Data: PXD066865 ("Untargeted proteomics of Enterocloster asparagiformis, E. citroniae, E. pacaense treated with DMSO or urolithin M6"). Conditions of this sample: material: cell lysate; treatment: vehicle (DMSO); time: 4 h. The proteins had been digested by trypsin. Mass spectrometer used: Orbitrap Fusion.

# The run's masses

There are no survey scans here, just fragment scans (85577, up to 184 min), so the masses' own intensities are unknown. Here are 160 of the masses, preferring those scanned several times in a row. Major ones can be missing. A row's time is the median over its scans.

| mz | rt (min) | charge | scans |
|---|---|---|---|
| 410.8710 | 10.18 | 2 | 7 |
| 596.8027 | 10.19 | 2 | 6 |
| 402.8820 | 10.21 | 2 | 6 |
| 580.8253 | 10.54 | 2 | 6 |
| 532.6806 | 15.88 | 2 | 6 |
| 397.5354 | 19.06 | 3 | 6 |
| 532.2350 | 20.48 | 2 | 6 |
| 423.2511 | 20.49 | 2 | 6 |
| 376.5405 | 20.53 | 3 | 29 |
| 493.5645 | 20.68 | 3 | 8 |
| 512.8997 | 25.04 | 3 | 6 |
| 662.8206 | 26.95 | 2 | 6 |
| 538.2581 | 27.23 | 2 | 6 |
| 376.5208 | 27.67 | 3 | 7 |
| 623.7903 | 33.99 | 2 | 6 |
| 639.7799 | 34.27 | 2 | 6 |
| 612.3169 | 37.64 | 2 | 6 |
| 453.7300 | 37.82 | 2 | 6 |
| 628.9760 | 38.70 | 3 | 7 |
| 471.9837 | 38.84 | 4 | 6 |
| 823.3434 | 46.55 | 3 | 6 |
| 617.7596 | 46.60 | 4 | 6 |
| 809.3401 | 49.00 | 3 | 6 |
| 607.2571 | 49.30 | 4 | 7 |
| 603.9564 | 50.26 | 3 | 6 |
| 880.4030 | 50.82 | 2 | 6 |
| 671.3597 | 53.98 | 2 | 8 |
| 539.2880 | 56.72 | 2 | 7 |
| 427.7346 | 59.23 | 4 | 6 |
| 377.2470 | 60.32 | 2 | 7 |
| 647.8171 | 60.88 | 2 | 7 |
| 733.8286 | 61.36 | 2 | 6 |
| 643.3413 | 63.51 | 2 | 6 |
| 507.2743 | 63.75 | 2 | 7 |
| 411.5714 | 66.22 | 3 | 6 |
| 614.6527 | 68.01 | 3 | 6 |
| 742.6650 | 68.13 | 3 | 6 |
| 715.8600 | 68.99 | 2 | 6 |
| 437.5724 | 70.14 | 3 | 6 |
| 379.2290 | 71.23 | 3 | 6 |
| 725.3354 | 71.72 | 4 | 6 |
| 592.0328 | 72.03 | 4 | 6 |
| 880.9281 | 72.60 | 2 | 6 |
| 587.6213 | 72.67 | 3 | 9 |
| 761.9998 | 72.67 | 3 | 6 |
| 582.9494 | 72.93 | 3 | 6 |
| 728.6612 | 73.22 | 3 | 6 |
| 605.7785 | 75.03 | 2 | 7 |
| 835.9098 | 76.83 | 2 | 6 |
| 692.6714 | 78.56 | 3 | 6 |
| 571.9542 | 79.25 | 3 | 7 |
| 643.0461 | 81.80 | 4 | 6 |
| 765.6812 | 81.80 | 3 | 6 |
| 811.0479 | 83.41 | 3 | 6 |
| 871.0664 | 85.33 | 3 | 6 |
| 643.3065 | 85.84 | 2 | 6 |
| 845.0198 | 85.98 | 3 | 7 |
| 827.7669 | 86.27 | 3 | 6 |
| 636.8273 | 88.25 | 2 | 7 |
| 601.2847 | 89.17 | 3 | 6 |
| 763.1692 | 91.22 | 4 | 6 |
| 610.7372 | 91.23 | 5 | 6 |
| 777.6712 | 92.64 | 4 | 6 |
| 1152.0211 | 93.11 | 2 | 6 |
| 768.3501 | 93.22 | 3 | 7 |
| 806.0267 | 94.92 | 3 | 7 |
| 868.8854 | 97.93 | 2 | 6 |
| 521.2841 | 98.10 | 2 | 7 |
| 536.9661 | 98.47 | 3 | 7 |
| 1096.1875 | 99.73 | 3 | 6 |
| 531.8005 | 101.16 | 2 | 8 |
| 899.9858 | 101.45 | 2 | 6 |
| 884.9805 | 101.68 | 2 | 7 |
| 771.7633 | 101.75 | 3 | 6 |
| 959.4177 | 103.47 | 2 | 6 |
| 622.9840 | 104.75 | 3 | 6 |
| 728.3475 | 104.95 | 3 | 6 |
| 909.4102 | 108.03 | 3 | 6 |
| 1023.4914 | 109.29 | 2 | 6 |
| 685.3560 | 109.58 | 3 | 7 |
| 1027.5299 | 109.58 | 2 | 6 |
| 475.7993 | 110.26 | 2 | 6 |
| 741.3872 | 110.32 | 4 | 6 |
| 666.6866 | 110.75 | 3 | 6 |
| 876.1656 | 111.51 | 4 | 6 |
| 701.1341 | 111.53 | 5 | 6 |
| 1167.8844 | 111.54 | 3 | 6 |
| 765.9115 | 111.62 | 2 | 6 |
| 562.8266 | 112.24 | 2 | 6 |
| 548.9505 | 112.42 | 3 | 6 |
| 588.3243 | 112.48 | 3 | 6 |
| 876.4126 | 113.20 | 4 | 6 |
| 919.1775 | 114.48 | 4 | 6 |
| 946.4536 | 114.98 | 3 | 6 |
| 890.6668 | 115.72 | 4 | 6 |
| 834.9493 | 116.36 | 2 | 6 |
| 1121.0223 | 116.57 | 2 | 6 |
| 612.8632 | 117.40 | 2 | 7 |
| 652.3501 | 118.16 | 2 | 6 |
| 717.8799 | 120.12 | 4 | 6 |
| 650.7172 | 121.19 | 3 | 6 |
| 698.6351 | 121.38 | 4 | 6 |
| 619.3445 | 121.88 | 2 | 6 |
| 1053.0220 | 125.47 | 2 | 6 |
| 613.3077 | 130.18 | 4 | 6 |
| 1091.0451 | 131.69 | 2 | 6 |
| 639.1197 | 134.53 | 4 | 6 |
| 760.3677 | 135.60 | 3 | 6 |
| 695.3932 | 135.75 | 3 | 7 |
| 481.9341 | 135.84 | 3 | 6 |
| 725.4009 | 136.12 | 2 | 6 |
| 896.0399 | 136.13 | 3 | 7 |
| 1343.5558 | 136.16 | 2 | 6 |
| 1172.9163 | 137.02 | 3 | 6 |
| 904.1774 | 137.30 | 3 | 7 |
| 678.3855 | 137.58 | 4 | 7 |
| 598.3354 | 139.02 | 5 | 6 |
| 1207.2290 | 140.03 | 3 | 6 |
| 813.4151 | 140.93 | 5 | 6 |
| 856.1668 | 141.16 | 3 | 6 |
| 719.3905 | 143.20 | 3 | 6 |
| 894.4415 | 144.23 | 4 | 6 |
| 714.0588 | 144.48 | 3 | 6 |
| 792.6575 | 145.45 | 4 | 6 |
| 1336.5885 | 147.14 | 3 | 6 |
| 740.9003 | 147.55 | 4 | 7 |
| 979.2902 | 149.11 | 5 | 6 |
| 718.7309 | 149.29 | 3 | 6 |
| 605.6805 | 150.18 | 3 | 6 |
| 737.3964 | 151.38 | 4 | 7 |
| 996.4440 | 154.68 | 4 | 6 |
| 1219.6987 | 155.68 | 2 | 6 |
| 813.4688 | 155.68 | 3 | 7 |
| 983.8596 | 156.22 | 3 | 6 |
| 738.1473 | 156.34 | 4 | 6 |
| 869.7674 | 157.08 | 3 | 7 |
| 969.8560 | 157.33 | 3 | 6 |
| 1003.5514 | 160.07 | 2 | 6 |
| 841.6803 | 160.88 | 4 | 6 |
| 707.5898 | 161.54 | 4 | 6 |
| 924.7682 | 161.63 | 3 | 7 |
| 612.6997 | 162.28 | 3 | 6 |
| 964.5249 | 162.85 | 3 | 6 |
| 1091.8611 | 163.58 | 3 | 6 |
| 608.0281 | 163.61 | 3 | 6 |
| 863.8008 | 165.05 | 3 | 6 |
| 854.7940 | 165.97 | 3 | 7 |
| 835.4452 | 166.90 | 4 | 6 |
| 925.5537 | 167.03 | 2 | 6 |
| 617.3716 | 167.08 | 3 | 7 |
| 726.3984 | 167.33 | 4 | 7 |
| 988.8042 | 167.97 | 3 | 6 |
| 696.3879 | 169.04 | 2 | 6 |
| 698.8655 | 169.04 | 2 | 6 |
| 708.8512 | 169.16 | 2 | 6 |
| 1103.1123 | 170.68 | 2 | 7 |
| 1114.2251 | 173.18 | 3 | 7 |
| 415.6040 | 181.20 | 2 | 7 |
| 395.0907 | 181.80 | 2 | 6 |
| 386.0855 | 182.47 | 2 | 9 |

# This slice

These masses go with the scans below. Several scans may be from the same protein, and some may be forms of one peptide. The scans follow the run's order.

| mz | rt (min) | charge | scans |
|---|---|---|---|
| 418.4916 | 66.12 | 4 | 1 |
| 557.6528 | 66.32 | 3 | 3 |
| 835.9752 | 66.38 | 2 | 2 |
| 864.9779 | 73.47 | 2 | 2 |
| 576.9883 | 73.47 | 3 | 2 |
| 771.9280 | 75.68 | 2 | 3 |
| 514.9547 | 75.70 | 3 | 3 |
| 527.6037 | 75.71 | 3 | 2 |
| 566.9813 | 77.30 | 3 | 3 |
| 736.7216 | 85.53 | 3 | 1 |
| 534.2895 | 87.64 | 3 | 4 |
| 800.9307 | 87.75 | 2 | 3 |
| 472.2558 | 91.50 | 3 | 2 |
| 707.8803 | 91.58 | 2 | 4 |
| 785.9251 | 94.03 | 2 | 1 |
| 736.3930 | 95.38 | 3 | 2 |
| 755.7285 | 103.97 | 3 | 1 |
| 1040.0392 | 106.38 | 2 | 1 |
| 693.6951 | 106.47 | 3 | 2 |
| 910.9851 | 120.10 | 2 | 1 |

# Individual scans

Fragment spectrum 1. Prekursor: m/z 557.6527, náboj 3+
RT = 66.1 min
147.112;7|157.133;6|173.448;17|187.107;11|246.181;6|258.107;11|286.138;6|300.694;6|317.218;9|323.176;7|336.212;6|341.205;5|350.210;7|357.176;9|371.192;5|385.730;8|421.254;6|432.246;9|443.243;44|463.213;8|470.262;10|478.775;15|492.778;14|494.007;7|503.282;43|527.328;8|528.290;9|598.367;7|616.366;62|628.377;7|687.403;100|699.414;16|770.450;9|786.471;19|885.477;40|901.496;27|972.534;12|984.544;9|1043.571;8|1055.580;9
Candidate: KKGNVTAADVAIADAVK, 99%
From: Glucan-binding YG repeat protein (ABID13_002364, A0ABV2FXG7, Enterocloster citroniae)
Explained peaks: 147.112 (y_1), 246.181 (y_2), 258.107 (int(AAD)), 286.138 (int(ADV)), 317.218 (y_3), 341.205 (b_7-H2O^2), 350.210 (b_7^2), 357.176 (int(AADV)), 371.192 (int(AIAD)), 385.730 (b_8^2), 432.246 (y_4), 443.243 (b_9^2), 492.778 (b_10^2), 503.282 (y_5), 527.328 (b_5), 528.290 (b_11^2), 616.366 (y_6), 628.377 (b_6), 687.403 (y_7), 699.414 (b_7), 770.450 (b_8), 786.471 (y_8), 885.477 (b_9), 901.496 (y_9), 972.534 (y_10), 984.544 (b_10), 1043.571 (y_11), 1055.580 (b_11)

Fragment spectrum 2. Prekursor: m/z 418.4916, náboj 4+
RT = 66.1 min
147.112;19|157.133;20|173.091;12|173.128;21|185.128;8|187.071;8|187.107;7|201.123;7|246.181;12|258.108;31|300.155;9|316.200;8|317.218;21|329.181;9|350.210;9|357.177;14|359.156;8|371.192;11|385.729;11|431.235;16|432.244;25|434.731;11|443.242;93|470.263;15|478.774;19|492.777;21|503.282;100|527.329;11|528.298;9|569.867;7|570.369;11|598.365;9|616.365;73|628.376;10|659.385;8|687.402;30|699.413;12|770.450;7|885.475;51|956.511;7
Same neutral mass as scan 1, at another charge and at about the same time. Shared peaks include scan 1's b_11^2, y_1, y_2, y_3, y_4, y_5, y_6 and y_7.
Candidate: KKGNVTAADVAIADAVK, 99%
From: Glucan-binding YG repeat protein (ABID13_002364, A0ABV2FXG7, Enterocloster citroniae)
Explained peaks: 147.112 (y_1), 157.133 (int(AI-CO)), 173.091 (int(TA)), 173.128 (int(VT-CO)), 185.128 (int(AI)), 187.071 (int(AD)), 201.123 (int(VT)), 246.181 (y_2), 258.108 (int(AAD)), 300.155 (int(IAD)), 317.218 (y_3), 350.210 (b_7^2), 357.177 (int(AADV)), 359.156 (int(TAAD)), 371.192 (int(AIAD)), 385.729 (b_8^2), 432.244 (y_4), 434.731 (b_9-NH3^2), 443.242 (b_9^2), 492.777 (b_10^2), 503.282 (y_5), 527.329 (b_5), 528.298 (b_11^2), 616.365 (y_6), 628.376 (b_6), 687.402 (y_7), 699.413 (b_7), 770.450 (b_8), 885.475 (b_9)

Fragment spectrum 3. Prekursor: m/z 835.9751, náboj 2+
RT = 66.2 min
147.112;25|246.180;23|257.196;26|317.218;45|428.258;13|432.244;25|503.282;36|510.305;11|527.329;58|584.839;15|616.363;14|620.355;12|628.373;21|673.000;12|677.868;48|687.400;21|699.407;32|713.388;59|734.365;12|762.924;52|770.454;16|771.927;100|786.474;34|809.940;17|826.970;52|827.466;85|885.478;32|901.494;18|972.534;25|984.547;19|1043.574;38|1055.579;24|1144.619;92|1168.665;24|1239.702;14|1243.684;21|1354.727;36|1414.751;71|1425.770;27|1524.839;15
Same neutral mass as scan 1, in a different charge state and at about the same time. Shared peaks include that scan's y_4, y_5, y_6, y_7, y_8, y_9, y_10 and y_11.
Candidate: KKGNVTAADVAIADAVK, 99%
From: Glucan-binding YG repeat protein (ABID13_002364, A0ABV2FXG7, Enterocloster citroniae)
Explained peaks: 147.112 (y_1), 246.180 (y_2), 257.196 (b_2), 317.218 (y_3), 428.258 (b_4), 432.244 (y_4), 503.282 (y_5), 510.305 (b_5-NH3), 527.329 (b_5), 584.839 (b_12^2), 616.363 (y_6), 620.355 (b_13^2), 628.373 (b_6), 677.868 (b_14^2), 687.400 (y_7), 699.407 (b_7), 713.388 (b_15^2), 762.924 (b_16^2), 770.454 (b_8), 771.927 (y_16^2), 786.474 (y_8), 826.970 (precursor-H2O^2), 827.466 (precursor-NH3^2), 885.478 (b_9), 901.494 (y_9), 972.534 (y_10), 984.547 (b_10), 1043.574 (y_11), 1055.579 (b_11), 1144.619 (y_12), 1168.665 (b_12), 1239.702 (b_13), 1243.684 (y_13), 1354.727 (b_14), 1414.751 (y_15), 1425.770 (b_15), 1524.839 (b_16)

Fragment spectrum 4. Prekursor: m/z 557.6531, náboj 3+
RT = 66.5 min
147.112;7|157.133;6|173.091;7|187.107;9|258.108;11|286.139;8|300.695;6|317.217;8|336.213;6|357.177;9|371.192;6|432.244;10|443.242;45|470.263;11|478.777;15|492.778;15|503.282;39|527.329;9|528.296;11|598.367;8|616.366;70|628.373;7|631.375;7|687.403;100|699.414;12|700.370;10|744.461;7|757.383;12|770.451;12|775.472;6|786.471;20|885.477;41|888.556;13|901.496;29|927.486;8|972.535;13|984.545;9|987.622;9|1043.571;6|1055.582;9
The same neutral mass as scan 2, in a different charge state and at about the same time. The peaks in common include scan 2's b_10^2, b_11^2, y_1, y_3, y_4, y_5, y_6 and y_7.
Candidate: KKGNVTAADVAIADAVK, 99%
From: Glucan-binding YG repeat protein (ABID13_002364, A0ABV2FXG7, Enterocloster citroniae)
Explained peaks: 147.112 (y_1), 173.091 (int(TA)), 258.108 (int(AAD)), 286.139 (int(ADV)), 317.217 (y_3), 357.177 (int(AADV)), 371.192 (int(AIAD)), 432.244 (y_4), 443.242 (b_9^2), 492.778 (b_10^2), 503.282 (y_5), 527.329 (b_5), 528.296 (b_11^2), 616.366 (y_6), 628.373 (b_6), 687.403 (y_7), 699.414 (b_7), 770.451 (b_8), 786.471 (y_8), 885.477 (b_9), 901.496 (y_9), 972.535 (y_10), 984.545 (b_10), 1043.571 (y_11), 1055.582 (b_11)

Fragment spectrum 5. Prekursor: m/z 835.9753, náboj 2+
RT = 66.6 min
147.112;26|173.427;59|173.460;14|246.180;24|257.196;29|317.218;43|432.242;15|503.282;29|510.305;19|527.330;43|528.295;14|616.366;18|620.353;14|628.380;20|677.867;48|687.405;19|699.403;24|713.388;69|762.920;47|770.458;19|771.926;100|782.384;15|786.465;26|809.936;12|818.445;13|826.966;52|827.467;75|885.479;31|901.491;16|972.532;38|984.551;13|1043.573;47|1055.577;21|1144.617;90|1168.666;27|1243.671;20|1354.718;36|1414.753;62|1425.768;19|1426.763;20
Same neutral mass as scan 1, in a different charge state. The peaks in common include that scan's y_4, y_5, y_6, y_7, y_8, y_9, y_10 and y_11.
Candidate: KKGNVTAADVAIADAVK, 99%
From: Glucan-binding YG repeat protein (ABID13_002364, A0ABV2FXG7, Enterocloster citroniae)
Explained peaks: 147.112 (y_1), 246.180 (y_2), 257.196 (b_2), 317.218 (y_3), 432.242 (y_4), 503.282 (y_5), 510.305 (b_5-NH3), 527.330 (b_5), 528.295 (b_11^2), 616.366 (y_6), 620.353 (b_13^2), 628.380 (b_6), 677.867 (b_14^2), 687.405 (y_7), 699.403 (b_7), 713.388 (b_15^2), 762.920 (b_16^2), 770.458 (b_8), 771.926 (y_16^2), 786.465 (y_8), 826.966 (precursor-H2O^2), 827.467 (precursor-NH3^2), 885.479 (b_9), 901.491 (y_9), 972.532 (y_10), 984.551 (b_10), 1043.573 (y_11), 1055.577 (b_11), 1144.617 (y_12), 1168.666 (b_12), 1243.671 (y_13), 1354.718 (b_14), 1414.753 (y_15), 1425.768 (b_15), 1426.763 (b_15 isotope)

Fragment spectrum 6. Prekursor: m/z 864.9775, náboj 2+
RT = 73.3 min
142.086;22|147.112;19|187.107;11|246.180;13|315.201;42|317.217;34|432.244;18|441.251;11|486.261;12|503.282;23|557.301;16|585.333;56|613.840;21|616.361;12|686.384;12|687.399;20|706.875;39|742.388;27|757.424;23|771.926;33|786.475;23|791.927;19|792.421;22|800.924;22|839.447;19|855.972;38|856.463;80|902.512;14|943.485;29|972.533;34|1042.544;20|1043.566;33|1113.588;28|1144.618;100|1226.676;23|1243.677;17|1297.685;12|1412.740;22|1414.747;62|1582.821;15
Compared with scan 4, the neutral mass is about 58.00 Da heavier. Shared peaks include scan 4's y_3, y_4, y_5, y_6, y_7, y_8, y_10 and y_11. Shifted by that mass: scan 4's b_5 to 585.333, b_6 to 686.384, b_7 to 757.424, b_9 to 943.485, b_10 to 1042.544.
Candidate: K[Carboxymethyl]KGNVTAADVAIADAVK, 75%
From: Glucan-binding YG repeat protein (ABID13_002364, A0ABV2FXG7, Enterocloster citroniae), if the peptide is right
Explained peaks: 147.112 (y_1), 246.180 (y_2), 315.201 (b_2), 317.217 (y_3), 432.244 (y_4), 486.261 (b_4), 503.282 (y_5), 557.301 (b_11^2), 585.333 (b_5), 613.840 (b_12^2), 616.361 (y_6), 686.384 (b_6), 687.399 (y_7), 706.875 (b_14^2), 742.388 (b_15^2), 757.424 (b_7), 771.926 (y_16^2), 786.475 (y_8), 791.927 (b_16^2), 792.421 (b_16^2 isotope), 855.972 (precursor-H2O^2), 856.463 (precursor-NH3^2), 943.485 (b_9), 972.533 (y_10), 1042.544 (b_10), 1043.566 (y_11), 1113.588 (b_11), 1144.618 (y_12), 1226.676 (b_12), 1243.677 (y_13), 1412.740 (b_14), 1414.747 (y_15), 1582.821 (b_16)

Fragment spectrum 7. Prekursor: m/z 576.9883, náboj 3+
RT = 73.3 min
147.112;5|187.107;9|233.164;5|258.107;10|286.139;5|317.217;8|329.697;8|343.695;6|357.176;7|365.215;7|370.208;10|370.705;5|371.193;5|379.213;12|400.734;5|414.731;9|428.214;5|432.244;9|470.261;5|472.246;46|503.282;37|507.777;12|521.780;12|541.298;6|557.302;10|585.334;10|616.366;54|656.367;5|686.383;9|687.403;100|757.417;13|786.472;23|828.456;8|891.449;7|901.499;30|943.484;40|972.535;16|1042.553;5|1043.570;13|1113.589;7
Compared with scan 4, the neutral mass is about 58.01 Da heavier. The peaks in common include that scan's y_4, y_5, y_6, y_7, y_8, y_9, y_10 and y_11. Moved by the same mass: that scan's b_5 to 585.334, b_6 to 686.383, b_7 to 757.417, b_8 to 828.456, b_9 to 943.484.
Candidate: K[Carboxymethyl]KGNVTAADVAIADAVK, 70%
From: Glucan-binding YG repeat protein (ABID13_002364, A0ABV2FXG7, Enterocloster citroniae), if the peptide is right
Explained peaks: 147.112 (y_1), 258.107 (int(AAD)), 286.139 (int(ADV)), 317.217 (y_3), 343.695 (b_6^2), 357.176 (int(AADV)), 370.208 (b_7-H2O^2), 370.705 (b_7-NH3^2), 371.193 (int(AIAD)), 379.213 (b_7^2), 414.731 (b_8^2), 432.244 (y_4), 472.246 (b_9^2), 503.282 (y_5), 521.780 (b_10^2), 557.302 (b_11^2), 585.334 (b_5), 616.366 (y_6), 686.383 (b_6), 687.403 (y_7), 757.417 (b_7), 786.472 (y_8), 828.456 (b_8), 901.499 (y_9), 943.484 (b_9), 972.535 (y_10), 1042.553 (b_10), 1043.570 (y_11), 1113.589 (b_11)

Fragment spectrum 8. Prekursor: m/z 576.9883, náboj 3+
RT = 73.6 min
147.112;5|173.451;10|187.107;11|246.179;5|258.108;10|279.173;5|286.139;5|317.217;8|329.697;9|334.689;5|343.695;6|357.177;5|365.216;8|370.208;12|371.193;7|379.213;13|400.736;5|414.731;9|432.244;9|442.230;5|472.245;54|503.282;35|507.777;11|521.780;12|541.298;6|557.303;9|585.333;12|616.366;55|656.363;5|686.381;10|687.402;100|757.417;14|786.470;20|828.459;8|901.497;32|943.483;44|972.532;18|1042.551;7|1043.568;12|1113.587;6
Against scan 4, the neutral mass is about 58.01 Da heavier. Recurring here: scan 4's y_4, y_5, y_6, y_7, y_8, y_9, y_10 and y_11. Shifted by that mass: scan 4's b_5 to 585.333, b_6 to 686.381, b_7 to 757.417, b_8 to 828.459, b_9 to 943.483.
Candidate: K[Carboxymethyl]KGNVTAADVAIADAVK, 70%
From: Glucan-binding YG repeat protein (ABID13_002364, A0ABV2FXG7, Enterocloster citroniae), if the peptide is right
Explained peaks: 147.112 (y_1), 246.179 (y_2), 258.108 (int(AAD)), 286.139 (int(ADV)), 317.217 (y_3), 334.689 (b_6-H2O^2), 343.695 (b_6^2), 357.177 (int(AADV)), 370.208 (b_7-H2O^2), 371.193 (int(AIAD)), 379.213 (b_7^2), 414.731 (b_8^2), 432.244 (y_4), 472.245 (b_9^2), 503.282 (y_5), 521.780 (b_10^2), 557.303 (b_11^2), 585.333 (b_5), 616.366 (y_6), 686.381 (b_6), 687.402 (y_7), 757.417 (b_7), 786.470 (y_8), 828.459 (b_8), 901.497 (y_9), 943.483 (b_9), 972.532 (y_10), 1042.551 (b_10), 1043.568 (y_11), 1113.587 (b_11)

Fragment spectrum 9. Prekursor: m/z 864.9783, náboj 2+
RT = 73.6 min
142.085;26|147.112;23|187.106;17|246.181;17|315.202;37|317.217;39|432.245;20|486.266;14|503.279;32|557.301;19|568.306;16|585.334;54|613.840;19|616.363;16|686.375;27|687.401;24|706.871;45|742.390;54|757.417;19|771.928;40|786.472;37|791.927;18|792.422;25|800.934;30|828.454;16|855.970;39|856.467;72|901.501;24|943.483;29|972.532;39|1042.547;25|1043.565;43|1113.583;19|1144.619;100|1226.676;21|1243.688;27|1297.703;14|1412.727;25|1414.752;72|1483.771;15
Compared with scan 4, this peptide measures about 58.00 Da heavier. Recurring here: that scan's y_4, y_5, y_6, y_7, y_8, y_9, y_10 and y_11. Shifted by that mass: that scan's b_5 to 585.334, b_6 to 686.375, b_7 to 757.417, b_8 to 828.454, b_9 to 943.483.
Candidate: K[Carboxymethyl]KGNVTAADVAIADAVK, 75%
From: Glucan-binding YG repeat protein (ABID13_002364, A0ABV2FXG7, Enterocloster citroniae), if the peptide is right
Explained peaks: 147.112 (y_1), 246.181 (y_2), 315.202 (b_2), 317.217 (y_3), 432.245 (y_4), 486.266 (b_4), 503.279 (y_5), 557.301 (b_11^2), 568.306 (b_5-NH3), 585.334 (b_5), 613.840 (b_12^2), 616.363 (y_6), 686.375 (b_6), 687.401 (y_7), 706.871 (b_14^2), 742.390 (b_15^2), 757.417 (b_7), 771.928 (y_16^2), 786.472 (y_8), 791.927 (b_16^2), 792.422 (b_16^2 isotope), 828.454 (b_8), 855.970 (precursor-H2O^2), 856.467 (precursor-NH3^2), 901.501 (y_9), 943.483 (b_9), 972.532 (y_10), 1042.547 (b_10), 1043.565 (y_11), 1113.583 (b_11), 1144.619 (y_12), 1226.676 (b_12), 1243.688 (y_13), 1297.703 (b_13), 1412.727 (b_14), 1414.752 (y_15), 1483.771 (b_15)

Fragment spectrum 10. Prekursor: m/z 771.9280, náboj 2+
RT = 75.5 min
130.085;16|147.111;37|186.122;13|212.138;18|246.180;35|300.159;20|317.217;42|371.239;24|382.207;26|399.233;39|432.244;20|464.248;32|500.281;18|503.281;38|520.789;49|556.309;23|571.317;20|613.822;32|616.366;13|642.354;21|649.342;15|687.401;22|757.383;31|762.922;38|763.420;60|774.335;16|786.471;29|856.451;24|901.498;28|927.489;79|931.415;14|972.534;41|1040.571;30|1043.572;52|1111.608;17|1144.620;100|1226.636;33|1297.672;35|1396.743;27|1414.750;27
Relative to scan 3, the neutral mass is about 128.09 Da lighter. Shared peaks include that scan's y_6, y_7, y_8, y_9, y_10, y_11, y_12 and y_15. Shifted by that mass: that scan's b_5 to 399.233 (b_4 here), b_6 to 500.281 (b_5 here), b_7 to 571.317 (b_6 here), b_8 to 642.354 (b_7 here), b_9 to 757.383 (b_8 here).
Candidate: KGNVTAADVAIADAVK, 99%
From: Glucan-binding YG repeat protein (ABID13_002364, A0ABV2FXG7, Enterocloster citroniae)
Explained peaks: 130.085 (y_1-NH3), 147.111 (y_1), 186.122 (b_2), 246.180 (y_2), 317.217 (y_3), 371.239 (a_4), 382.207 (b_4-NH3), 399.233 (b_4), 432.244 (y_4), 464.248 (b_10^2), 500.281 (b_5), 503.281 (y_5), 520.789 (b_11^2), 556.309 (b_12^2), 571.317 (b_6), 613.822 (b_13^2), 616.366 (y_6), 642.354 (b_7), 649.342 (b_14^2), 687.401 (y_7), 757.383 (b_8), 762.922 (precursor-H2O^2), 763.420 (precursor-NH3^2), 786.471 (y_8), 856.451 (b_9), 901.498 (y_9), 927.489 (b_10), 972.534 (y_10), 1040.571 (b_11), 1043.572 (y_11), 1111.608 (b_12), 1144.620 (y_12), 1226.636 (b_13), 1297.672 (b_14), 1396.743 (b_15), 1414.750 (y_15)

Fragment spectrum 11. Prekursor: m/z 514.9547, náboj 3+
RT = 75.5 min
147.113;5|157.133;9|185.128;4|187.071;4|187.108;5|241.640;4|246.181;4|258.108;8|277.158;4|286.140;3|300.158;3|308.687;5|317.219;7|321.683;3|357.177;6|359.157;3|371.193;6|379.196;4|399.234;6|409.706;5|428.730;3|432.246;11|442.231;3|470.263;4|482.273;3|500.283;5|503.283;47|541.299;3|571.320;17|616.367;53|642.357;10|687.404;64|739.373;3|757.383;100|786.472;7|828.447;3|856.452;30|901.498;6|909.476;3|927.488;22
Same neutral mass as scan 10, at another charge and at about the same time. The peaks in common include that scan's y_2, y_3, y_4, y_5, y_6, y_7, y_8 and y_9.
Candidate: KGNVTAADVAIADAVK, 99%
From: Glucan-binding YG repeat protein (ABID13_002364, A0ABV2FXG7, Enterocloster citroniae)
Explained peaks: 147.113 (y_1), 157.133 (int(AI-CO)), 185.128 (int(AI)), 187.071 (int(AD)), 241.640 (b_5-H2O^2), 246.181 (y_2), 258.108 (int(AAD)), 277.158 (b_6-H2O^2), 286.140 (int(ADV)), 300.158 (int(IAD)), 308.687 (y_6^2), 317.219 (y_3), 321.683 (b_7^2), 357.177 (int(AADV)), 359.157 (int(TAAD)), 371.193 (int(AIAD)), 379.196 (b_8^2), 399.234 (b_4), 428.730 (b_9^2), 432.246 (y_4), 482.273 (b_5-H2O), 500.283 (b_5), 503.283 (y_5), 571.320 (b_6), 616.367 (y_6), 642.357 (b_7), 687.404 (y_7), 739.373 (b_8-H2O), 757.383 (b_8), 786.472 (y_8), 856.452 (b_9), 901.498 (y_9), 909.476 (b_10-H2O), 927.488 (b_10)

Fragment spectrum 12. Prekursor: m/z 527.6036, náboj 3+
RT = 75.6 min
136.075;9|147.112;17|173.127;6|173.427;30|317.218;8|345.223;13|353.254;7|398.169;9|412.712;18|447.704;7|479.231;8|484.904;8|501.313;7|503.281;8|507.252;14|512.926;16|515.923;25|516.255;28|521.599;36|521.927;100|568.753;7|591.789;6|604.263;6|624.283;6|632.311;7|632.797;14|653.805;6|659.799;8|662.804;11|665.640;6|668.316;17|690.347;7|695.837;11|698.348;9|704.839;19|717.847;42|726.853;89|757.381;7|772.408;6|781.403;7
Against scan 11, the neutral mass is about 37.95 Da heavier. The peaks in common include scan 11's y_1, y_3 and y_5. Moved by the same mass, divided by the ion's charge: that scan's b_8^2 to 398.169, b_9^2 to 447.704.
Candidate: KGNVTAADVAIADAVK plus a calcium ion in place of two protons (+37.947 Da), site not determined, 90%
From: Glucan-binding YG repeat protein (ABID13_002364, A0ABV2FXG7, Enterocloster citroniae)
Explained peaks: 147.112 (y_1), 317.218 (y_3), 398.169 (b_8^2), 447.704 (b_9^2), 484.904 (y_15^3), 503.281 (y_5), 521.599 (precursor-H2O^3), 521.927 (precursor-NH3^3), 591.789 (y_12^2), 624.283 (b_13-NH3^2), 632.311 (y_13-H2O^2), 632.797 (b_13^2), 659.799 (b_14-NH3^2), 668.316 (b_14^2), 698.348 (y_14^2), 717.847 (b_15^2), 726.853 (y_15^2)

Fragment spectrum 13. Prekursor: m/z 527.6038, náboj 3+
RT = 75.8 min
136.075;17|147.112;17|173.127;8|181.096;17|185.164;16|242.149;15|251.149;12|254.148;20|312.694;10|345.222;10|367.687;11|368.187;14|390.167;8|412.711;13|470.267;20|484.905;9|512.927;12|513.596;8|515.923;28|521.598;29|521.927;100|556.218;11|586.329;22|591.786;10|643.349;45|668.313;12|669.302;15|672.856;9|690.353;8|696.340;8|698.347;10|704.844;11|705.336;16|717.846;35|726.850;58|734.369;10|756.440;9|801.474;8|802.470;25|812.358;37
Same neutral mass and time as scan 12, whose b_14^2, b_15^2, y_12^2, y_14^2, y_15^2 and y_15^3 recur. So this is probably the same peptide, though this scan can't settle it alone.
Candidate: none found

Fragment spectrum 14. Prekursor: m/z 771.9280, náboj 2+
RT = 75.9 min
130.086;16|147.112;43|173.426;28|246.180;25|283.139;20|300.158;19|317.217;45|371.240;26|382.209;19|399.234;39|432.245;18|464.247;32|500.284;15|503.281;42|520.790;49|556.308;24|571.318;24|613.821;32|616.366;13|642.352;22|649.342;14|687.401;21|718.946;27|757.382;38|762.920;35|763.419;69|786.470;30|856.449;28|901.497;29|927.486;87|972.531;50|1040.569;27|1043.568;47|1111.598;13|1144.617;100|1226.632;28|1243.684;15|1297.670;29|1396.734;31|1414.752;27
The same precursor as scan 10 and at about the same time. Shared peaks include that scan's y_6, y_7, y_8, y_9, y_10, y_11, y_12 and y_15.
Candidate: KGNVTAADVAIADAVK, 99%
From: Glucan-binding YG repeat protein (ABID13_002364, A0ABV2FXG7, Enterocloster citroniae)
Explained peaks: 130.086 (y_1-NH3), 147.112 (y_1), 246.180 (y_2), 283.139 (b_3-NH3), 317.217 (y_3), 371.240 (a_4), 382.209 (b_4-NH3), 399.234 (b_4), 432.245 (y_4), 464.247 (b_10^2), 500.284 (b_5), 503.281 (y_5), 520.790 (b_11^2), 556.308 (b_12^2), 571.318 (b_6), 613.821 (b_13^2), 616.366 (y_6), 642.352 (b_7), 649.342 (b_14^2), 687.401 (y_7), 757.382 (b_8), 762.920 (precursor-H2O^2), 763.419 (precursor-NH3^2), 786.470 (y_8), 856.449 (b_9), 901.497 (y_9), 927.486 (b_10), 972.531 (y_10), 1040.569 (b_11), 1043.568 (y_11), 1111.598 (b_12), 1144.617 (y_12), 1226.632 (b_13), 1243.684 (y_13), 1297.670 (b_14), 1396.734 (b_15), 1414.752 (y_15)

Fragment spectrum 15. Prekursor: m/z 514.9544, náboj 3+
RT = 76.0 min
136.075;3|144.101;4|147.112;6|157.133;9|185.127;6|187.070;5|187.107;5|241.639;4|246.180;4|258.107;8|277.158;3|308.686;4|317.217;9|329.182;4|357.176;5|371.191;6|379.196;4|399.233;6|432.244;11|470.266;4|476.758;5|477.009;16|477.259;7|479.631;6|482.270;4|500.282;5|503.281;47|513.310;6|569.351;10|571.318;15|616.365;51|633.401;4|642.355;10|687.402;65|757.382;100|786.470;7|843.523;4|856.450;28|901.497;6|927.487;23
The same neutral mass as scan 10, at another charge and at about the same time. The peaks in common include scan 10's y_2, y_3, y_4, y_5, y_6, y_7, y_8 and y_9.
Candidate: KGNVTAADVAIADAVK, 99%
From: Glucan-binding YG repeat protein (ABID13_002364, A0ABV2FXG7, Enterocloster citroniae)
Explained peaks: 147.112 (y_1), 157.133 (int(AI-CO)), 185.127 (int(AI)), 187.070 (int(AD)), 241.639 (b_5-H2O^2), 246.180 (y_2), 258.107 (int(AAD)), 277.158 (b_6-H2O^2), 308.686 (y_6^2), 317.217 (y_3), 357.176 (int(AADV)), 371.191 (int(AIAD)), 379.196 (b_8^2), 399.233 (b_4), 432.244 (y_4), 482.270 (b_5-H2O), 500.282 (b_5), 503.281 (y_5), 571.318 (b_6), 616.365 (y_6), 642.355 (b_7), 687.402 (y_7), 757.382 (b_8), 786.470 (y_8), 856.450 (b_9), 901.497 (y_9), 927.487 (b_10)

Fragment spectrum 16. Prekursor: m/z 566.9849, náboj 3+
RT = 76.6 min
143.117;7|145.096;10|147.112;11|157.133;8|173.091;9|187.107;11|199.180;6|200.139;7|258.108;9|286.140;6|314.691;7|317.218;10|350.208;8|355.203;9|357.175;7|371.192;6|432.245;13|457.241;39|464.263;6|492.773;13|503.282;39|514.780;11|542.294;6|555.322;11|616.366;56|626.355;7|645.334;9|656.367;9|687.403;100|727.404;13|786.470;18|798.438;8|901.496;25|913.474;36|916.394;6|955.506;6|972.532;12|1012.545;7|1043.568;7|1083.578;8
Candidate: KK[Formyl]GNVTAADVAIADAVK, 40%; [Formyl]-KKGNVTAADVAIADAVK, 30%; K[Formyl]KGNVTAADVAIADAVK, 15%
Localization is not certain.
From: Glucan-binding YG repeat protein (ABID13_002364, A0ABV2FXG7, Enterocloster citroniae)
Explained peaks, assuming the first: 145.096 (int(TA-CO)), 147.112 (y_1), 173.091 (int(TA)), 258.108 (int(AAD)), 286.140 (int(ADV)), 317.218 (y_3), 355.203 (b_7-H2O^2), 357.175 (int(AADV)), 371.192 (int(AIAD)), 432.245 (y_4), 457.241 (b_9^2), 503.282 (y_5), 542.294 (b_11^2), 555.322 (b_5), 616.366 (y_6), 656.367 (b_6), 687.403 (y_7), 727.404 (b_7), 786.470 (y_8), 798.438 (b_8), 901.496 (y_9), 913.474 (b_9), 955.506 (y_10-NH3), 972.532 (y_10), 1012.545 (b_10), 1043.568 (y_11), 1083.578 (b_11)

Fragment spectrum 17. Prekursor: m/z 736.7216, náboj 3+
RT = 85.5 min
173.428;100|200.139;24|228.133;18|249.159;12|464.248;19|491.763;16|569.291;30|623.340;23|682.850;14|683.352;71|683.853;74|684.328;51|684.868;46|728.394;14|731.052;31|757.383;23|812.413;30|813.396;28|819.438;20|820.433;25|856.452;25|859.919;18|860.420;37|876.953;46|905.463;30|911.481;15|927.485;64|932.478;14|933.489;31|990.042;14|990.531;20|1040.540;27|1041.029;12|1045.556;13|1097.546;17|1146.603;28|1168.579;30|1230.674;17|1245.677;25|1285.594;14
Against scan 11, the neutral mass is about 665.30 Da heavier. The peaks in common include that scan's b_8, b_9 and b_10. Moved by the same mass: that scan's y_1 to 812.413 (y_7 here), y_2 to 911.481 (y_8 here), y_4 to 1097.546 (y_10 here), y_5 to 1168.579 (y_11 here).
Candidate: KGNVTAADVAIADAVKN[Deamidated]TSFSK, 99%
From: Glucan-binding YG repeat protein (ABID13_002364, A0ABV2FXG7, Enterocloster citroniae)
Explained peaks: 464.248 (b_10^2), 491.763 (y_9^2), 569.291 (y_5), 731.052 (precursor-NH3^3), 757.383 (b_8), 812.413 (y_7), 820.433 (b_17^2), 856.452 (b_9), 905.463 (y_18^2), 911.481 (y_8), 927.485 (b_10), 1097.546 (y_10), 1168.579 (y_11)

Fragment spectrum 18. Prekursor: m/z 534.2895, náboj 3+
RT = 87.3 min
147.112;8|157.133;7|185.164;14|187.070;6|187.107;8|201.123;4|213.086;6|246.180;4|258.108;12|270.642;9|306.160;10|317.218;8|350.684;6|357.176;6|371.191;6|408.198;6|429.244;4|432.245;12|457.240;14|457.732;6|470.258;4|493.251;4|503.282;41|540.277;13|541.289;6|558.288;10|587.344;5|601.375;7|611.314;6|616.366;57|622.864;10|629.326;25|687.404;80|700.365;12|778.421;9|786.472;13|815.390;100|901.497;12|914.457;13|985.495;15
Against scan 11, this peptide measures about 58.00 Da heavier. The peaks in common include that scan's y_2, y_3, y_4, y_5, y_6, y_7, y_8 and y_9. Shifted by that mass, divided by the ion's charge: that scan's b_4 to 457.240, b_5 to 558.288, b_6 to 629.326, b_7 to 700.365, b_7^2 to 350.684.
Candidate: K[Carboxymethyl]GNVTAADVAIADAVK, 75%
From: Glucan-binding YG repeat protein (ABID13_002364, A0ABV2FXG7, Enterocloster citroniae), if the peptide is right
Explained peaks: 147.112 (y_1), 187.070 (int(AD)), 201.123 (int(VT)), 246.180 (y_2), 258.108 (int(AAD)), 270.642 (b_5-H2O^2), 306.160 (b_6-H2O^2), 317.218 (y_3), 350.684 (b_7^2), 357.176 (int(AADV)), 371.191 (int(AIAD)), 408.198 (b_8^2), 429.244 (a_4), 432.245 (y_4), 457.240 (b_4), 457.732 (b_9^2), 493.251 (b_10^2), 503.282 (y_5), 540.277 (b_5-H2O), 558.288 (b_5), 611.314 (b_6-H2O), 616.366 (y_6), 629.326 (b_6), 687.404 (y_7), 700.365 (b_7), 786.472 (y_8), 815.390 (b_8), 901.497 (y_9), 914.457 (b_9), 985.495 (b_10)

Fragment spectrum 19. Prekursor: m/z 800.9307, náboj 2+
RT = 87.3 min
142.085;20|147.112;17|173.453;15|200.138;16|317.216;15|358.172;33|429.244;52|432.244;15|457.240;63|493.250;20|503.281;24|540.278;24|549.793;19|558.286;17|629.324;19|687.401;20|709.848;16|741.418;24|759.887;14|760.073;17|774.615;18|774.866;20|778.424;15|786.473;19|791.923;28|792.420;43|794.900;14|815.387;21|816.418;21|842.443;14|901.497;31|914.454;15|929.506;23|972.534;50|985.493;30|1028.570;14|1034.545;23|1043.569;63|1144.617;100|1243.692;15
Relative to scan 11, the neutral mass is about 58.00 Da heavier. Recurring here: that scan's y_1, y_3, y_4, y_5, y_7, y_8 and y_9. Moved by the same mass: scan 11's b_4 to 457.240, b_5 to 558.286, b_6 to 629.324, b_8 to 815.387, b_9 to 914.454.
Candidate: K[Carboxymethyl]GNVTAADVAIADAVK, 70%
From: Glucan-binding YG repeat protein (ABID13_002364, A0ABV2FXG7, Enterocloster citroniae), if the peptide is right
Explained peaks: 147.112 (y_1), 317.216 (y_3), 358.172 (b_3), 429.244 (a_4), 432.244 (y_4), 457.240 (b_4), 493.250 (b_10^2), 503.281 (y_5), 540.278 (b_5-H2O), 549.793 (b_11^2), 558.286 (b_5), 629.324 (b_6), 687.401 (y_7), 786.473 (y_8), 791.923 (precursor-H2O^2), 792.420 (precursor-NH3^2), 815.387 (b_8), 901.497 (y_9), 914.454 (b_9), 972.534 (y_10), 985.493 (b_10), 1043.569 (y_11), 1144.617 (y_12), 1243.692 (y_13)

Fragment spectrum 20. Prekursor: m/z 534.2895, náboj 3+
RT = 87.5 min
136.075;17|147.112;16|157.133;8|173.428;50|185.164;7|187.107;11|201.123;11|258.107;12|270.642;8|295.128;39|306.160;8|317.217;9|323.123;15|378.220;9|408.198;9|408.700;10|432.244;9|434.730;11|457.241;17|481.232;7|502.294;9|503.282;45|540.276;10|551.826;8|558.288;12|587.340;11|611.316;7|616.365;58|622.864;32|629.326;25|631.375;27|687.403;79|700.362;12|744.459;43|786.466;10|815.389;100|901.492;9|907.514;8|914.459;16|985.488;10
Compared with scan 11, this peptide measures about 58.00 Da heavier. The peaks in common include that scan's y_1, y_3, y_4, y_5, y_6, y_7, y_8 and y_9. Shifted by that mass: scan 11's b_4 to 457.241, b_5 to 558.288, b_6 to 629.326, b_7 to 700.362, b_8 to 815.389.
Candidate: K[Carboxymethyl]GNVTAADVAIADAVK, 75%
From: Glucan-binding YG repeat protein (ABID13_002364, A0ABV2FXG7, Enterocloster citroniae), if the peptide is right
Explained peaks: 147.112 (y_1), 201.123 (int(VT)), 258.107 (int(AAD)), 270.642 (b_5-H2O^2), 306.160 (b_6-H2O^2), 317.217 (y_3), 408.198 (b_8^2), 432.244 (y_4), 457.241 (b_4), 503.282 (y_5), 540.276 (b_5-H2O), 558.288 (b_5), 611.316 (b_6-H2O), 616.365 (y_6), 629.326 (b_6), 687.403 (y_7), 700.362 (b_7), 786.466 (y_8), 815.389 (b_8), 901.492 (y_9), 914.459 (b_9), 985.488 (b_10)

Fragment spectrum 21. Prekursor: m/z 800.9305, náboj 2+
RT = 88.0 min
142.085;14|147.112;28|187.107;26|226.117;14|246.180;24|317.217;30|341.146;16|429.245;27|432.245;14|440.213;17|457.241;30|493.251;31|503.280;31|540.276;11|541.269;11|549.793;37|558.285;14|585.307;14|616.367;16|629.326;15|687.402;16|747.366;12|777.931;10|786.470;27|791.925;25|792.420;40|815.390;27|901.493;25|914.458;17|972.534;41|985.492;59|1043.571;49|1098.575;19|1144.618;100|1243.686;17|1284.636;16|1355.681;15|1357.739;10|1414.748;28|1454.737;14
Against scan 11, the neutral mass is about 58.00 Da heavier. Recurring here: that scan's y_2, y_3, y_4, y_5, y_6, y_7, y_8 and y_9. Moved by the same mass: scan 11's b_4 to 457.241, b_5 to 558.285, b_6 to 629.326, b_8 to 815.390, b_9 to 914.458.
Candidate: K[Carboxymethyl]GNVTAADVAIADAVK, 75%
From: Glucan-binding YG repeat protein (ABID13_002364, A0ABV2FXG7, Enterocloster citroniae), if the peptide is right
Explained peaks: 147.112 (y_1), 226.117 (b_2-H2O), 246.180 (y_2), 317.217 (y_3), 341.146 (b_3-NH3), 429.245 (a_4), 432.245 (y_4), 440.213 (b_4-NH3), 457.241 (b_4), 493.251 (b_10^2), 503.280 (y_5), 540.276 (b_5-H2O), 541.269 (b_5-NH3), 549.793 (b_11^2), 558.285 (b_5), 585.307 (b_12^2), 616.367 (y_6), 629.326 (b_6), 687.402 (y_7), 786.470 (y_8), 791.925 (precursor-H2O^2), 792.420 (precursor-NH3^2), 815.390 (b_8), 901.493 (y_9), 914.458 (b_9), 972.534 (y_10), 985.492 (b_10), 1043.571 (y_11), 1098.575 (b_11), 1144.618 (y_12), 1243.686 (y_13), 1284.636 (b_13), 1355.681 (b_14), 1357.739 (y_14), 1414.748 (y_15), 1454.737 (b_15)

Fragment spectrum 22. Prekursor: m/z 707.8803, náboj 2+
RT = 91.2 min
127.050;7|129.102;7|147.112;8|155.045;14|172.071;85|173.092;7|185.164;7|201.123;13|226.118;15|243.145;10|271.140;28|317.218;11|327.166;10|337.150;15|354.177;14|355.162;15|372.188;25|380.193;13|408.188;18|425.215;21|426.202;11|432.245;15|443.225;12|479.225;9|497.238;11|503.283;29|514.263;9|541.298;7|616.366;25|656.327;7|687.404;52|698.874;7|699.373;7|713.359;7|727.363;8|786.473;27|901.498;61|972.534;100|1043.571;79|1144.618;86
Relative to scan 15, the neutral mass is about 128.10 Da lighter. The peaks in common include that scan's y_1, y_3, y_4, y_5, y_6, y_7, y_8 and y_9. Moved by the same mass: scan 15's b_4 to 271.140 (b_3 here), b_5 to 372.188 (b_4 here), b_6 to 443.225 (b_5 here), b_7 to 514.263 (b_6 here).
Candidate: GNVTAADVAIADAVK, 99%
From: Glucan-binding YG repeat protein (ABID13_002364, A0ABV2FXG7, Enterocloster citroniae)
Explained peaks: 129.102 (y_1-H2O), 147.112 (y_1), 155.045 (b_2-NH3), 172.071 (b_2), 173.092 (int(TA)), 201.123 (int(VT)), 243.145 (a_3), 271.140 (b_3), 317.218 (y_3), 354.177 (b_4-H2O), 355.162 (b_4-NH3), 372.188 (b_4), 425.215 (b_5-H2O), 426.202 (b_5-NH3), 432.245 (y_4), 443.225 (b_5), 497.238 (b_6-NH3), 503.283 (y_5), 514.263 (b_6), 616.366 (y_6), 687.404 (y_7), 698.874 (precursor-H2O^2), 699.373 (precursor-NH3^2), 786.473 (y_8), 901.498 (y_9), 972.534 (y_10), 1043.571 (y_11), 1144.618 (y_12)

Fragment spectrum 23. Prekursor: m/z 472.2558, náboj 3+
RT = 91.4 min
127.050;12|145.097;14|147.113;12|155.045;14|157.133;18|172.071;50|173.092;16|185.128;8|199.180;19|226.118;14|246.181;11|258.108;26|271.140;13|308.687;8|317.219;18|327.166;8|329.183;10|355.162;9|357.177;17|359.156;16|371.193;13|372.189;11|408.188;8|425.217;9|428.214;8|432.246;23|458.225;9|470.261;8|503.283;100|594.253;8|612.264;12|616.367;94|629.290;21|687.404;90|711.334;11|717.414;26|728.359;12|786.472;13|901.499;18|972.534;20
Same neutral mass as scan 22, in a different charge state and at about the same time. Shared peaks include scan 22's y_3, y_4, y_5, y_6, y_7, y_8, y_9 and y_10.
Candidate: GNVTAADVAIADAVK, 99%
From: Glucan-binding YG repeat protein (ABID13_002364, A0ABV2FXG7, Enterocloster citroniae)
Explained peaks: 145.097 (int(TA-CO)), 147.113 (y_1), 155.045 (b_2-NH3), 157.133 (int(AI-CO)), 172.071 (b_2), 173.092 (int(TA)), 185.128 (int(AI)), 246.181 (y_2), 258.108 (int(AAD)), 271.140 (b_3), 308.687 (y_6^2), 317.219 (y_3), 355.162 (b_4-NH3), 357.177 (int(AADV)), 359.156 (int(TAAD)), 371.193 (int(AIAD)), 372.189 (b_4), 425.217 (b_5-H2O), 432.246 (y_4), 503.283 (y_5), 612.264 (b_7-NH3), 616.367 (y_6), 629.290 (b_7), 687.404 (y_7), 711.334 (b_8-NH3), 728.359 (b_8), 786.472 (y_8), 901.499 (y_9), 972.534 (y_10)

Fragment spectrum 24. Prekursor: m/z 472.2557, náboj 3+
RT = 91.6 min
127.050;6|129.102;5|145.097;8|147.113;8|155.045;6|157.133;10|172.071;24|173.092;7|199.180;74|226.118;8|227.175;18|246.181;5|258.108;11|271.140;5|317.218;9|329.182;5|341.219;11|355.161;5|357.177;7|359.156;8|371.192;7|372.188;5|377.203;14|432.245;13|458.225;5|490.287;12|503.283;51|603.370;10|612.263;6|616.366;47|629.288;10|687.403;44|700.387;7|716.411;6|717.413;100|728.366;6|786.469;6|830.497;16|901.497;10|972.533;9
The same precursor as scan 23 and at about the same time. Recurring here: that scan's y_3, y_4, y_5, y_6, y_7, y_8, y_9 and y_10.
Candidate: GNVTAADVAIADAVK, 99%
From: Glucan-binding YG repeat protein (ABID13_002364, A0ABV2FXG7, Enterocloster citroniae)
Explained peaks: 129.102 (y_1-H2O), 145.097 (int(TA-CO)), 147.113 (y_1), 155.045 (b_2-NH3), 172.071 (b_2), 173.092 (int(TA)), 246.181 (y_2), 258.108 (int(AAD)), 271.140 (b_3), 317.218 (y_3), 355.161 (b_4-NH3), 357.177 (int(AADV)), 359.156 (int(TAAD)), 371.192 (int(AIAD)), 372.188 (b_4), 432.245 (y_4), 503.283 (y_5), 612.263 (b_7-NH3), 616.366 (y_6), 629.288 (b_7), 687.403 (y_7), 786.469 (y_8), 901.497 (y_9), 972.533 (y_10)

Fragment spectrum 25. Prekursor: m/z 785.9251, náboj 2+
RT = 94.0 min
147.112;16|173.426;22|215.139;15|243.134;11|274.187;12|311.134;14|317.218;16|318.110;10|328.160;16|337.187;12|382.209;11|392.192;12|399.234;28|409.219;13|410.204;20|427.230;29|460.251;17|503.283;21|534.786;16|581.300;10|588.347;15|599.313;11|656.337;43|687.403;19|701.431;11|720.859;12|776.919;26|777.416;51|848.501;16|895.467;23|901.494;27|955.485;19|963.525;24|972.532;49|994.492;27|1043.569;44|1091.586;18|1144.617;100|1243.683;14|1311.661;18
Compared with scan 11, this peptide measures about 27.99 Da heavier. The peaks in common include scan 11's y_1, y_3, y_5, y_7 and y_9. Shifted by that mass: that scan's b_4 to 427.230, b_6 to 599.313, b_10 to 955.485.
Candidate: [Formyl]-KGNVTAADVAIADAVK, 60%; K[Formyl]GNVTAADVAIADAVK, 30%
Localization is not certain.
From: Glucan-binding YG repeat protein (ABID13_002364, A0ABV2FXG7, Enterocloster citroniae)
Explained peaks, assuming the first: 147.112 (y_1), 311.134 (b_3-NH3), 317.218 (y_3), 328.160 (b_3), 399.234 (a_4), 409.219 (b_4-H2O), 410.204 (b_4-NH3), 427.230 (b_4), 503.283 (y_5), 534.786 (b_11^2), 581.300 (b_6-H2O), 599.313 (b_6), 687.403 (y_7), 776.919 (precursor-H2O^2), 777.416 (precursor-NH3^2), 901.494 (y_9), 955.485 (b_10), 972.532 (y_10), 1043.569 (y_11), 1144.617 (y_12), 1243.683 (y_13)

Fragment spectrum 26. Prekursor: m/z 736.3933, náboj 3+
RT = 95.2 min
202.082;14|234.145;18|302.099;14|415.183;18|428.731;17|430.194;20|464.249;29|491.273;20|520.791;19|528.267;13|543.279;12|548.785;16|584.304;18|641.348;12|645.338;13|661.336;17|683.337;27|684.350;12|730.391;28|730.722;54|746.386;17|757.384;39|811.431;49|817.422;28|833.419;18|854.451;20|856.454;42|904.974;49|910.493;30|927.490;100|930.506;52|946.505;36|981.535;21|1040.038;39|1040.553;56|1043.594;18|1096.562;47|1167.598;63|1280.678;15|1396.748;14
Against scan 17, this peptide measures about 0.98 Da lighter. Shared peaks include that scan's b_8, b_9, b_10 and b_10^2. Moved by the same mass, divided by the ion's charge: that scan's y_7 to 811.431, y_8 to 910.493, y_9^2 to 491.273, y_10 to 1096.562, y_11 to 1167.598.
Candidate: KGNVTAADVAIADAVKNTSFSK, 99%
From: Glucan-binding YG repeat protein (ABID13_002364, A0ABV2FXG7, Enterocloster citroniae)
Explained peaks: 234.145 (y_2), 428.731 (b_9^2), 464.249 (b_10^2), 491.273 (y_9^2), 520.791 (b_11^2), 548.785 (y_10^2), 584.304 (y_11^2), 683.337 (y_6), 730.391 (precursor-H2O^3), 730.722 (precursor-NH3^3), 757.384 (b_8), 811.431 (y_7), 854.451 (y_17^2), 856.454 (b_9), 904.974 (y_18^2), 910.493 (y_8), 927.490 (b_10), 981.535 (y_9), 1040.038 (y_21^2), 1096.562 (y_10), 1167.598 (y_11), 1280.678 (y_12), 1396.748 (b_15)
Probable second peptide in the scan: DADLILATGGPGM[Oxidation]VK/2 at m/z 737.38, with 302.099 (b_3), 415.183 (b_4), 528.267 (b_5), 641.348 (b_6), 661.336 (y_7), 833.419 (y_9), 946.505 (y_10)

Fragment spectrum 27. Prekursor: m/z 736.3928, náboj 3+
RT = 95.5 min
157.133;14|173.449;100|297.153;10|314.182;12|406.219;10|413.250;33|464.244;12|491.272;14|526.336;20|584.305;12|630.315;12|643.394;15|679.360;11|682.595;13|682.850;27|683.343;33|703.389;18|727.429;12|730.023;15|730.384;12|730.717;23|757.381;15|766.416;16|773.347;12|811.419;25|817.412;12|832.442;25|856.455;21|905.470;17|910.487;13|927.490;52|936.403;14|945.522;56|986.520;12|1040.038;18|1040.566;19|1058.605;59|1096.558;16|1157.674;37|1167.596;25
The same precursor as scan 26 and at about the same time. The peaks in common include that scan's y_6, y_7, y_8, y_9^2, y_10, y_11, y_11^2 and y_21^2.
Candidate: KGNVTAADVAIADAVKNTSFSK, 90%
From: Glucan-binding YG repeat protein (ABID13_002364, A0ABV2FXG7, Enterocloster citroniae)
Explained peaks: 406.219 (y_7^2), 413.250 (int(AVKN)), 464.244 (b_10^2), 491.272 (y_9^2), 584.305 (y_11^2), 683.343 (y_6), 730.384 (precursor-H2O^3), 730.717 (precursor-NH3^3), 757.381 (b_8), 811.419 (y_7), 856.455 (b_9), 905.470 (b_19-NH3^2), 910.487 (y_8), 927.490 (b_10), 1040.038 (y_21^2), 1040.566 (b_11), 1096.558 (y_10), 1167.596 (y_11)

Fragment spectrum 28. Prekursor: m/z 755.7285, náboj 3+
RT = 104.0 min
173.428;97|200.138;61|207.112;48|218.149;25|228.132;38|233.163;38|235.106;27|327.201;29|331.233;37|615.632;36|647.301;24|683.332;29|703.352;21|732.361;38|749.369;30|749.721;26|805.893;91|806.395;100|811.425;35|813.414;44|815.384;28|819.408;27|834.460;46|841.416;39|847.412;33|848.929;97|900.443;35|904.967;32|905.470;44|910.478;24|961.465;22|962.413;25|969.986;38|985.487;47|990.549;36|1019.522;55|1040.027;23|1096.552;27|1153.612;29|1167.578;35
Candidate: K[Carboxymethyl]GNVTAADVAIADAVKNTSFSK, 40%
From: Glucan-binding YG repeat protein (ABID13_002364, A0ABV2FXG7, Enterocloster citroniae), if the peptide is right
Explained peaks: 683.332 (y_6), 749.721 (precursor-H2O^3), 811.425 (y_7), 815.384 (b_8), 904.967 (y_18^2), 905.470 (y_18^2 isotope), 985.487 (b_10), 1040.027 (y_21^2), 1096.552 (y_10)

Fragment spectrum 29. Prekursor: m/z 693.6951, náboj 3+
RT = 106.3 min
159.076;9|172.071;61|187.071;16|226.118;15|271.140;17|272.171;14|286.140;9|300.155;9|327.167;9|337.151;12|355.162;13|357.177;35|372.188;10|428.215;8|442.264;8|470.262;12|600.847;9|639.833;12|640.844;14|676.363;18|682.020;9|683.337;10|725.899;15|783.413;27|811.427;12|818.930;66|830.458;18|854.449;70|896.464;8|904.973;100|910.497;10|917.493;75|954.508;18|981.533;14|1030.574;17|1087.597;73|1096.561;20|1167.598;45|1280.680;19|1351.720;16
Compared with scan 27, this peptide measures about 128.09 Da lighter. Shared peaks include scan 27's y_6, y_7, y_8, y_10 and y_11.
Candidate: GNVTAADVAIADAVKNTSFSK, 99%
From: Glucan-binding YG repeat protein (ABID13_002364, A0ABV2FXG7, Enterocloster citroniae)
Explained peaks: 159.076 (int(AD-CO)), 172.071 (b_2), 187.071 (int(AD)), 271.140 (b_3), 286.140 (int(ADV)), 300.155 (int(IAD)), 355.162 (b_4-NH3), 357.177 (int(AADV)), 372.188 (b_4), 640.844 (y_12^2), 676.363 (y_13^2), 683.337 (y_6), 725.899 (y_14^2), 783.413 (y_15^2), 811.427 (y_7), 818.930 (y_16^2), 854.449 (y_17^2), 896.464 (y_18-NH3^2), 904.973 (y_18^2), 910.497 (y_8), 954.508 (y_19^2), 981.533 (y_9), 1096.561 (y_10), 1167.598 (y_11), 1280.680 (y_12), 1351.720 (y_13)

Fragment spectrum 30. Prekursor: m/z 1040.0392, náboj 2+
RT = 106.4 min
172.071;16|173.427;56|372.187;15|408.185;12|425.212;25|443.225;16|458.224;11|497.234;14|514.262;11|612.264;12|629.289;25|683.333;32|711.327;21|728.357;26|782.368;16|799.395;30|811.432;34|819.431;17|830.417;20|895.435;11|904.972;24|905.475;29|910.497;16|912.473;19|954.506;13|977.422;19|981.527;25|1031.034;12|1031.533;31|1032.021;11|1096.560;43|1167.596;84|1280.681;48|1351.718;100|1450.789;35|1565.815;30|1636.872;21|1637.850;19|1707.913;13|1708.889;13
The same neutral mass as scan 29, in a different charge state and at about the same time. The peaks in common include scan 29's y_8, y_9, y_10, y_11, y_12, y_13, y_18^2 and y_19^2.
Candidate: GNVTAADVAIADAVKNTSFSK, 99%
From: Glucan-binding YG repeat protein (ABID13_002364, A0ABV2FXG7, Enterocloster citroniae)
Explained peaks: 172.071 (b_2), 372.187 (b_4), 425.212 (b_5-H2O), 443.225 (b_5), 497.234 (b_6-NH3), 514.262 (b_6), 612.264 (b_7-NH3), 629.289 (b_7), 683.333 (y_6), 711.327 (b_8-NH3), 728.357 (b_8), 782.368 (b_9-NH3), 799.395 (b_9), 811.432 (y_7), 904.972 (y_18^2), 905.475 (y_18^2 isotope), 910.497 (y_8), 912.473 (b_10), 954.506 (y_19^2), 981.527 (y_9), 1031.034 (precursor-H2O^2), 1031.533 (precursor-NH3^2), 1096.560 (y_10), 1167.596 (y_11), 1280.681 (y_12), 1351.718 (y_13), 1450.789 (y_14), 1565.815 (y_15)

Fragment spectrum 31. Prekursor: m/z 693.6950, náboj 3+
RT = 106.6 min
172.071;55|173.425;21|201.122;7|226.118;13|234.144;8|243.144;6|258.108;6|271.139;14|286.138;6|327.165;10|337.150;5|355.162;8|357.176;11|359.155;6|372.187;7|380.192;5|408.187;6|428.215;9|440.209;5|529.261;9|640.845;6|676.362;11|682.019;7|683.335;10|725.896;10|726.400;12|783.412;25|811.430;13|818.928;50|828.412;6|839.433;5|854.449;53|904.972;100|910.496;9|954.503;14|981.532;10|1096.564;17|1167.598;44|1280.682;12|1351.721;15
The same precursor as scan 29 and at about the same time. The peaks in common include scan 29's y_13, y_13^2, y_14^2, y_15^2, y_16^2, y_17^2, y_18^2 and y_19^2.
Candidate: GNVTAADVAIADAVKNTSFSK, 99%
From: Glucan-binding YG repeat protein (ABID13_002364, A0ABV2FXG7, Enterocloster citroniae)
Explained peaks: 172.071 (b_2), 201.122 (int(VT)), 234.144 (y_2), 243.144 (a_3), 258.108 (int(AAD)), 271.139 (b_3), 286.138 (int(ADV)), 355.162 (b_4-NH3), 357.176 (int(AADV)), 359.155 (int(TAAD)), 372.187 (b_4), 640.845 (y_12^2), 676.362 (y_13^2), 683.335 (y_6), 725.896 (y_14^2), 726.400 (y_14^2 isotope), 783.412 (y_15^2), 811.430 (y_7), 818.928 (y_16^2), 854.449 (y_17^2), 904.972 (y_18^2), 910.496 (y_8), 954.503 (y_19^2), 981.532 (y_9), 1096.564 (y_10), 1167.598 (y_11), 1280.682 (y_12), 1351.721 (y_13)

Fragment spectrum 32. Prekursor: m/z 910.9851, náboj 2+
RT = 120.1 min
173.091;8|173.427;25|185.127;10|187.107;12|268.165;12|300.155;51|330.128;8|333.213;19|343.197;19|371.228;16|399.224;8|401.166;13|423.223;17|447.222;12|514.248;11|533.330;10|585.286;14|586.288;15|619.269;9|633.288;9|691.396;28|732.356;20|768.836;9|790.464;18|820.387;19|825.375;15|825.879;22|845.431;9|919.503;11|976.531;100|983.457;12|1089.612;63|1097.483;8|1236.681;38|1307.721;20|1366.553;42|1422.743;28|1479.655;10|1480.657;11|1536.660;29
Candidate: LADVDAFLGEVGTTVK[Carboxymethyl]K, 60%; LADVDAFLGEVGTTVKK[Carboxymethyl], 15%
Localization is not certain.
From: Glucan-binding YG repeat protein (ABID13_002364, A0ABV2FXG7, Enterocloster citroniae), if the peptide is right
Explained peaks, assuming the first: 185.127 (b_2), 300.155 (b_3), 330.128 (int(DVD)), 333.213 (y_2), 371.228 (a_4), 399.224 (b_4), 401.166 (int(ADVD)), 447.222 (int(DAFL)), 514.248 (b_5), 533.330 (y_4), 585.286 (b_6), 691.396 (y_6), 732.356 (b_7), 790.464 (y_7), 845.431 (b_8), 919.503 (y_8), 976.531 (y_9), 1089.612 (y_10), 1236.681 (y_11), 1307.721 (y_12), 1422.743 (y_13)

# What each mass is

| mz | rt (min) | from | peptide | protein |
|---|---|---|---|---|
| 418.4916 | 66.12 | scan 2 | KKGNVTAADVAIADAVK | Glucan-binding YG repeat protein (A0ABV2FXG7) |
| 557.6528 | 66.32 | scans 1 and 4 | KKGNVTAADVAIADAVK | Glucan-binding YG repeat protein (A0ABV2FXG7) |
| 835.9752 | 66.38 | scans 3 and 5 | KKGNVTAADVAIADAVK | Glucan-binding YG repeat protein (A0ABV2FXG7) |
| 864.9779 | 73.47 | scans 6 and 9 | K[Carboxymethyl]KGNVTAADVAIADAVK (uncertain) | Glucan-binding YG repeat protein (A0ABV2FXG7), if the peptide is right |
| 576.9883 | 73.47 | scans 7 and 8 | K[Carboxymethyl]KGNVTAADVAIADAVK (uncertain) | Glucan-binding YG repeat protein (A0ABV2FXG7), if the peptide is right |
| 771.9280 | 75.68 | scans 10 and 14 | KGNVTAADVAIADAVK | Glucan-binding YG repeat protein (A0ABV2FXG7) |
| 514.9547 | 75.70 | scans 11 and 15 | KGNVTAADVAIADAVK | Glucan-binding YG repeat protein (A0ABV2FXG7) |
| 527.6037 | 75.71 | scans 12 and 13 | KGNVTAADVAIADAVK + a calcium ion in place of two protons (+37.947 Da) (site open) | Glucan-binding YG repeat protein (A0ABV2FXG7) |
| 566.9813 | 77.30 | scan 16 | KK[Formyl]GNVTAADVAIADAVK (site uncertain) | Glucan-binding YG repeat protein (A0ABV2FXG7) |
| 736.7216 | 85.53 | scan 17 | KGNVTAADVAIADAVKN[Deamidated]TSFSK | Glucan-binding YG repeat protein (A0ABV2FXG7) |
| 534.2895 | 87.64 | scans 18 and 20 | K[Carboxymethyl]GNVTAADVAIADAVK (uncertain) | Glucan-binding YG repeat protein (A0ABV2FXG7), if the peptide is right |
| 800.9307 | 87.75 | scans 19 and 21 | K[Carboxymethyl]GNVTAADVAIADAVK (uncertain) | Glucan-binding YG repeat protein (A0ABV2FXG7), if the peptide is right |
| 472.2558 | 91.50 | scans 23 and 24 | GNVTAADVAIADAVK | Glucan-binding YG repeat protein (A0ABV2FXG7) |
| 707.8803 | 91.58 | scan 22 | GNVTAADVAIADAVK | Glucan-binding YG repeat protein (A0ABV2FXG7) |
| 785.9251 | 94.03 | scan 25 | [Formyl]-KGNVTAADVAIADAVK (site uncertain) | Glucan-binding YG repeat protein (A0ABV2FXG7) |
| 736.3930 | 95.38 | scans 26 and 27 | KGNVTAADVAIADAVKNTSFSK | Glucan-binding YG repeat protein (A0ABV2FXG7) |
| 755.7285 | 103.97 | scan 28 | K[Carboxymethyl]GNVTAADVAIADAVKNTSFSK (only a guess) | Glucan-binding YG repeat protein (A0ABV2FXG7), if the peptide is right |
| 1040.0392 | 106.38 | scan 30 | GNVTAADVAIADAVKNTSFSK | Glucan-binding YG repeat protein (A0ABV2FXG7) |
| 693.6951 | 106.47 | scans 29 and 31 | GNVTAADVAIADAVKNTSFSK | Glucan-binding YG repeat protein (A0ABV2FXG7) |
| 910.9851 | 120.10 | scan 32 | LADVDAFLGEVGTTVK[Carboxymethyl]K (uncertain) | Glucan-binding YG repeat protein (A0ABV2FXG7), if the peptide is right |

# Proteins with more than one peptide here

- Scans 1, 2, 3, 4, 5, 10, 11, 12, 14, 15, 16, 17, 22, 23, 24, 25, 26, 27, 29, 30 and 31: 5 peptides of Glucan-binding YG repeat protein (ABID13_002364, A0ABV2FXG7, Enterocloster citroniae). These scans cover residues 501-523 of its 583 residues. Scans 6, 7, 8, 9, 18, 19, 20, 21, 28 and 32 may belong here too.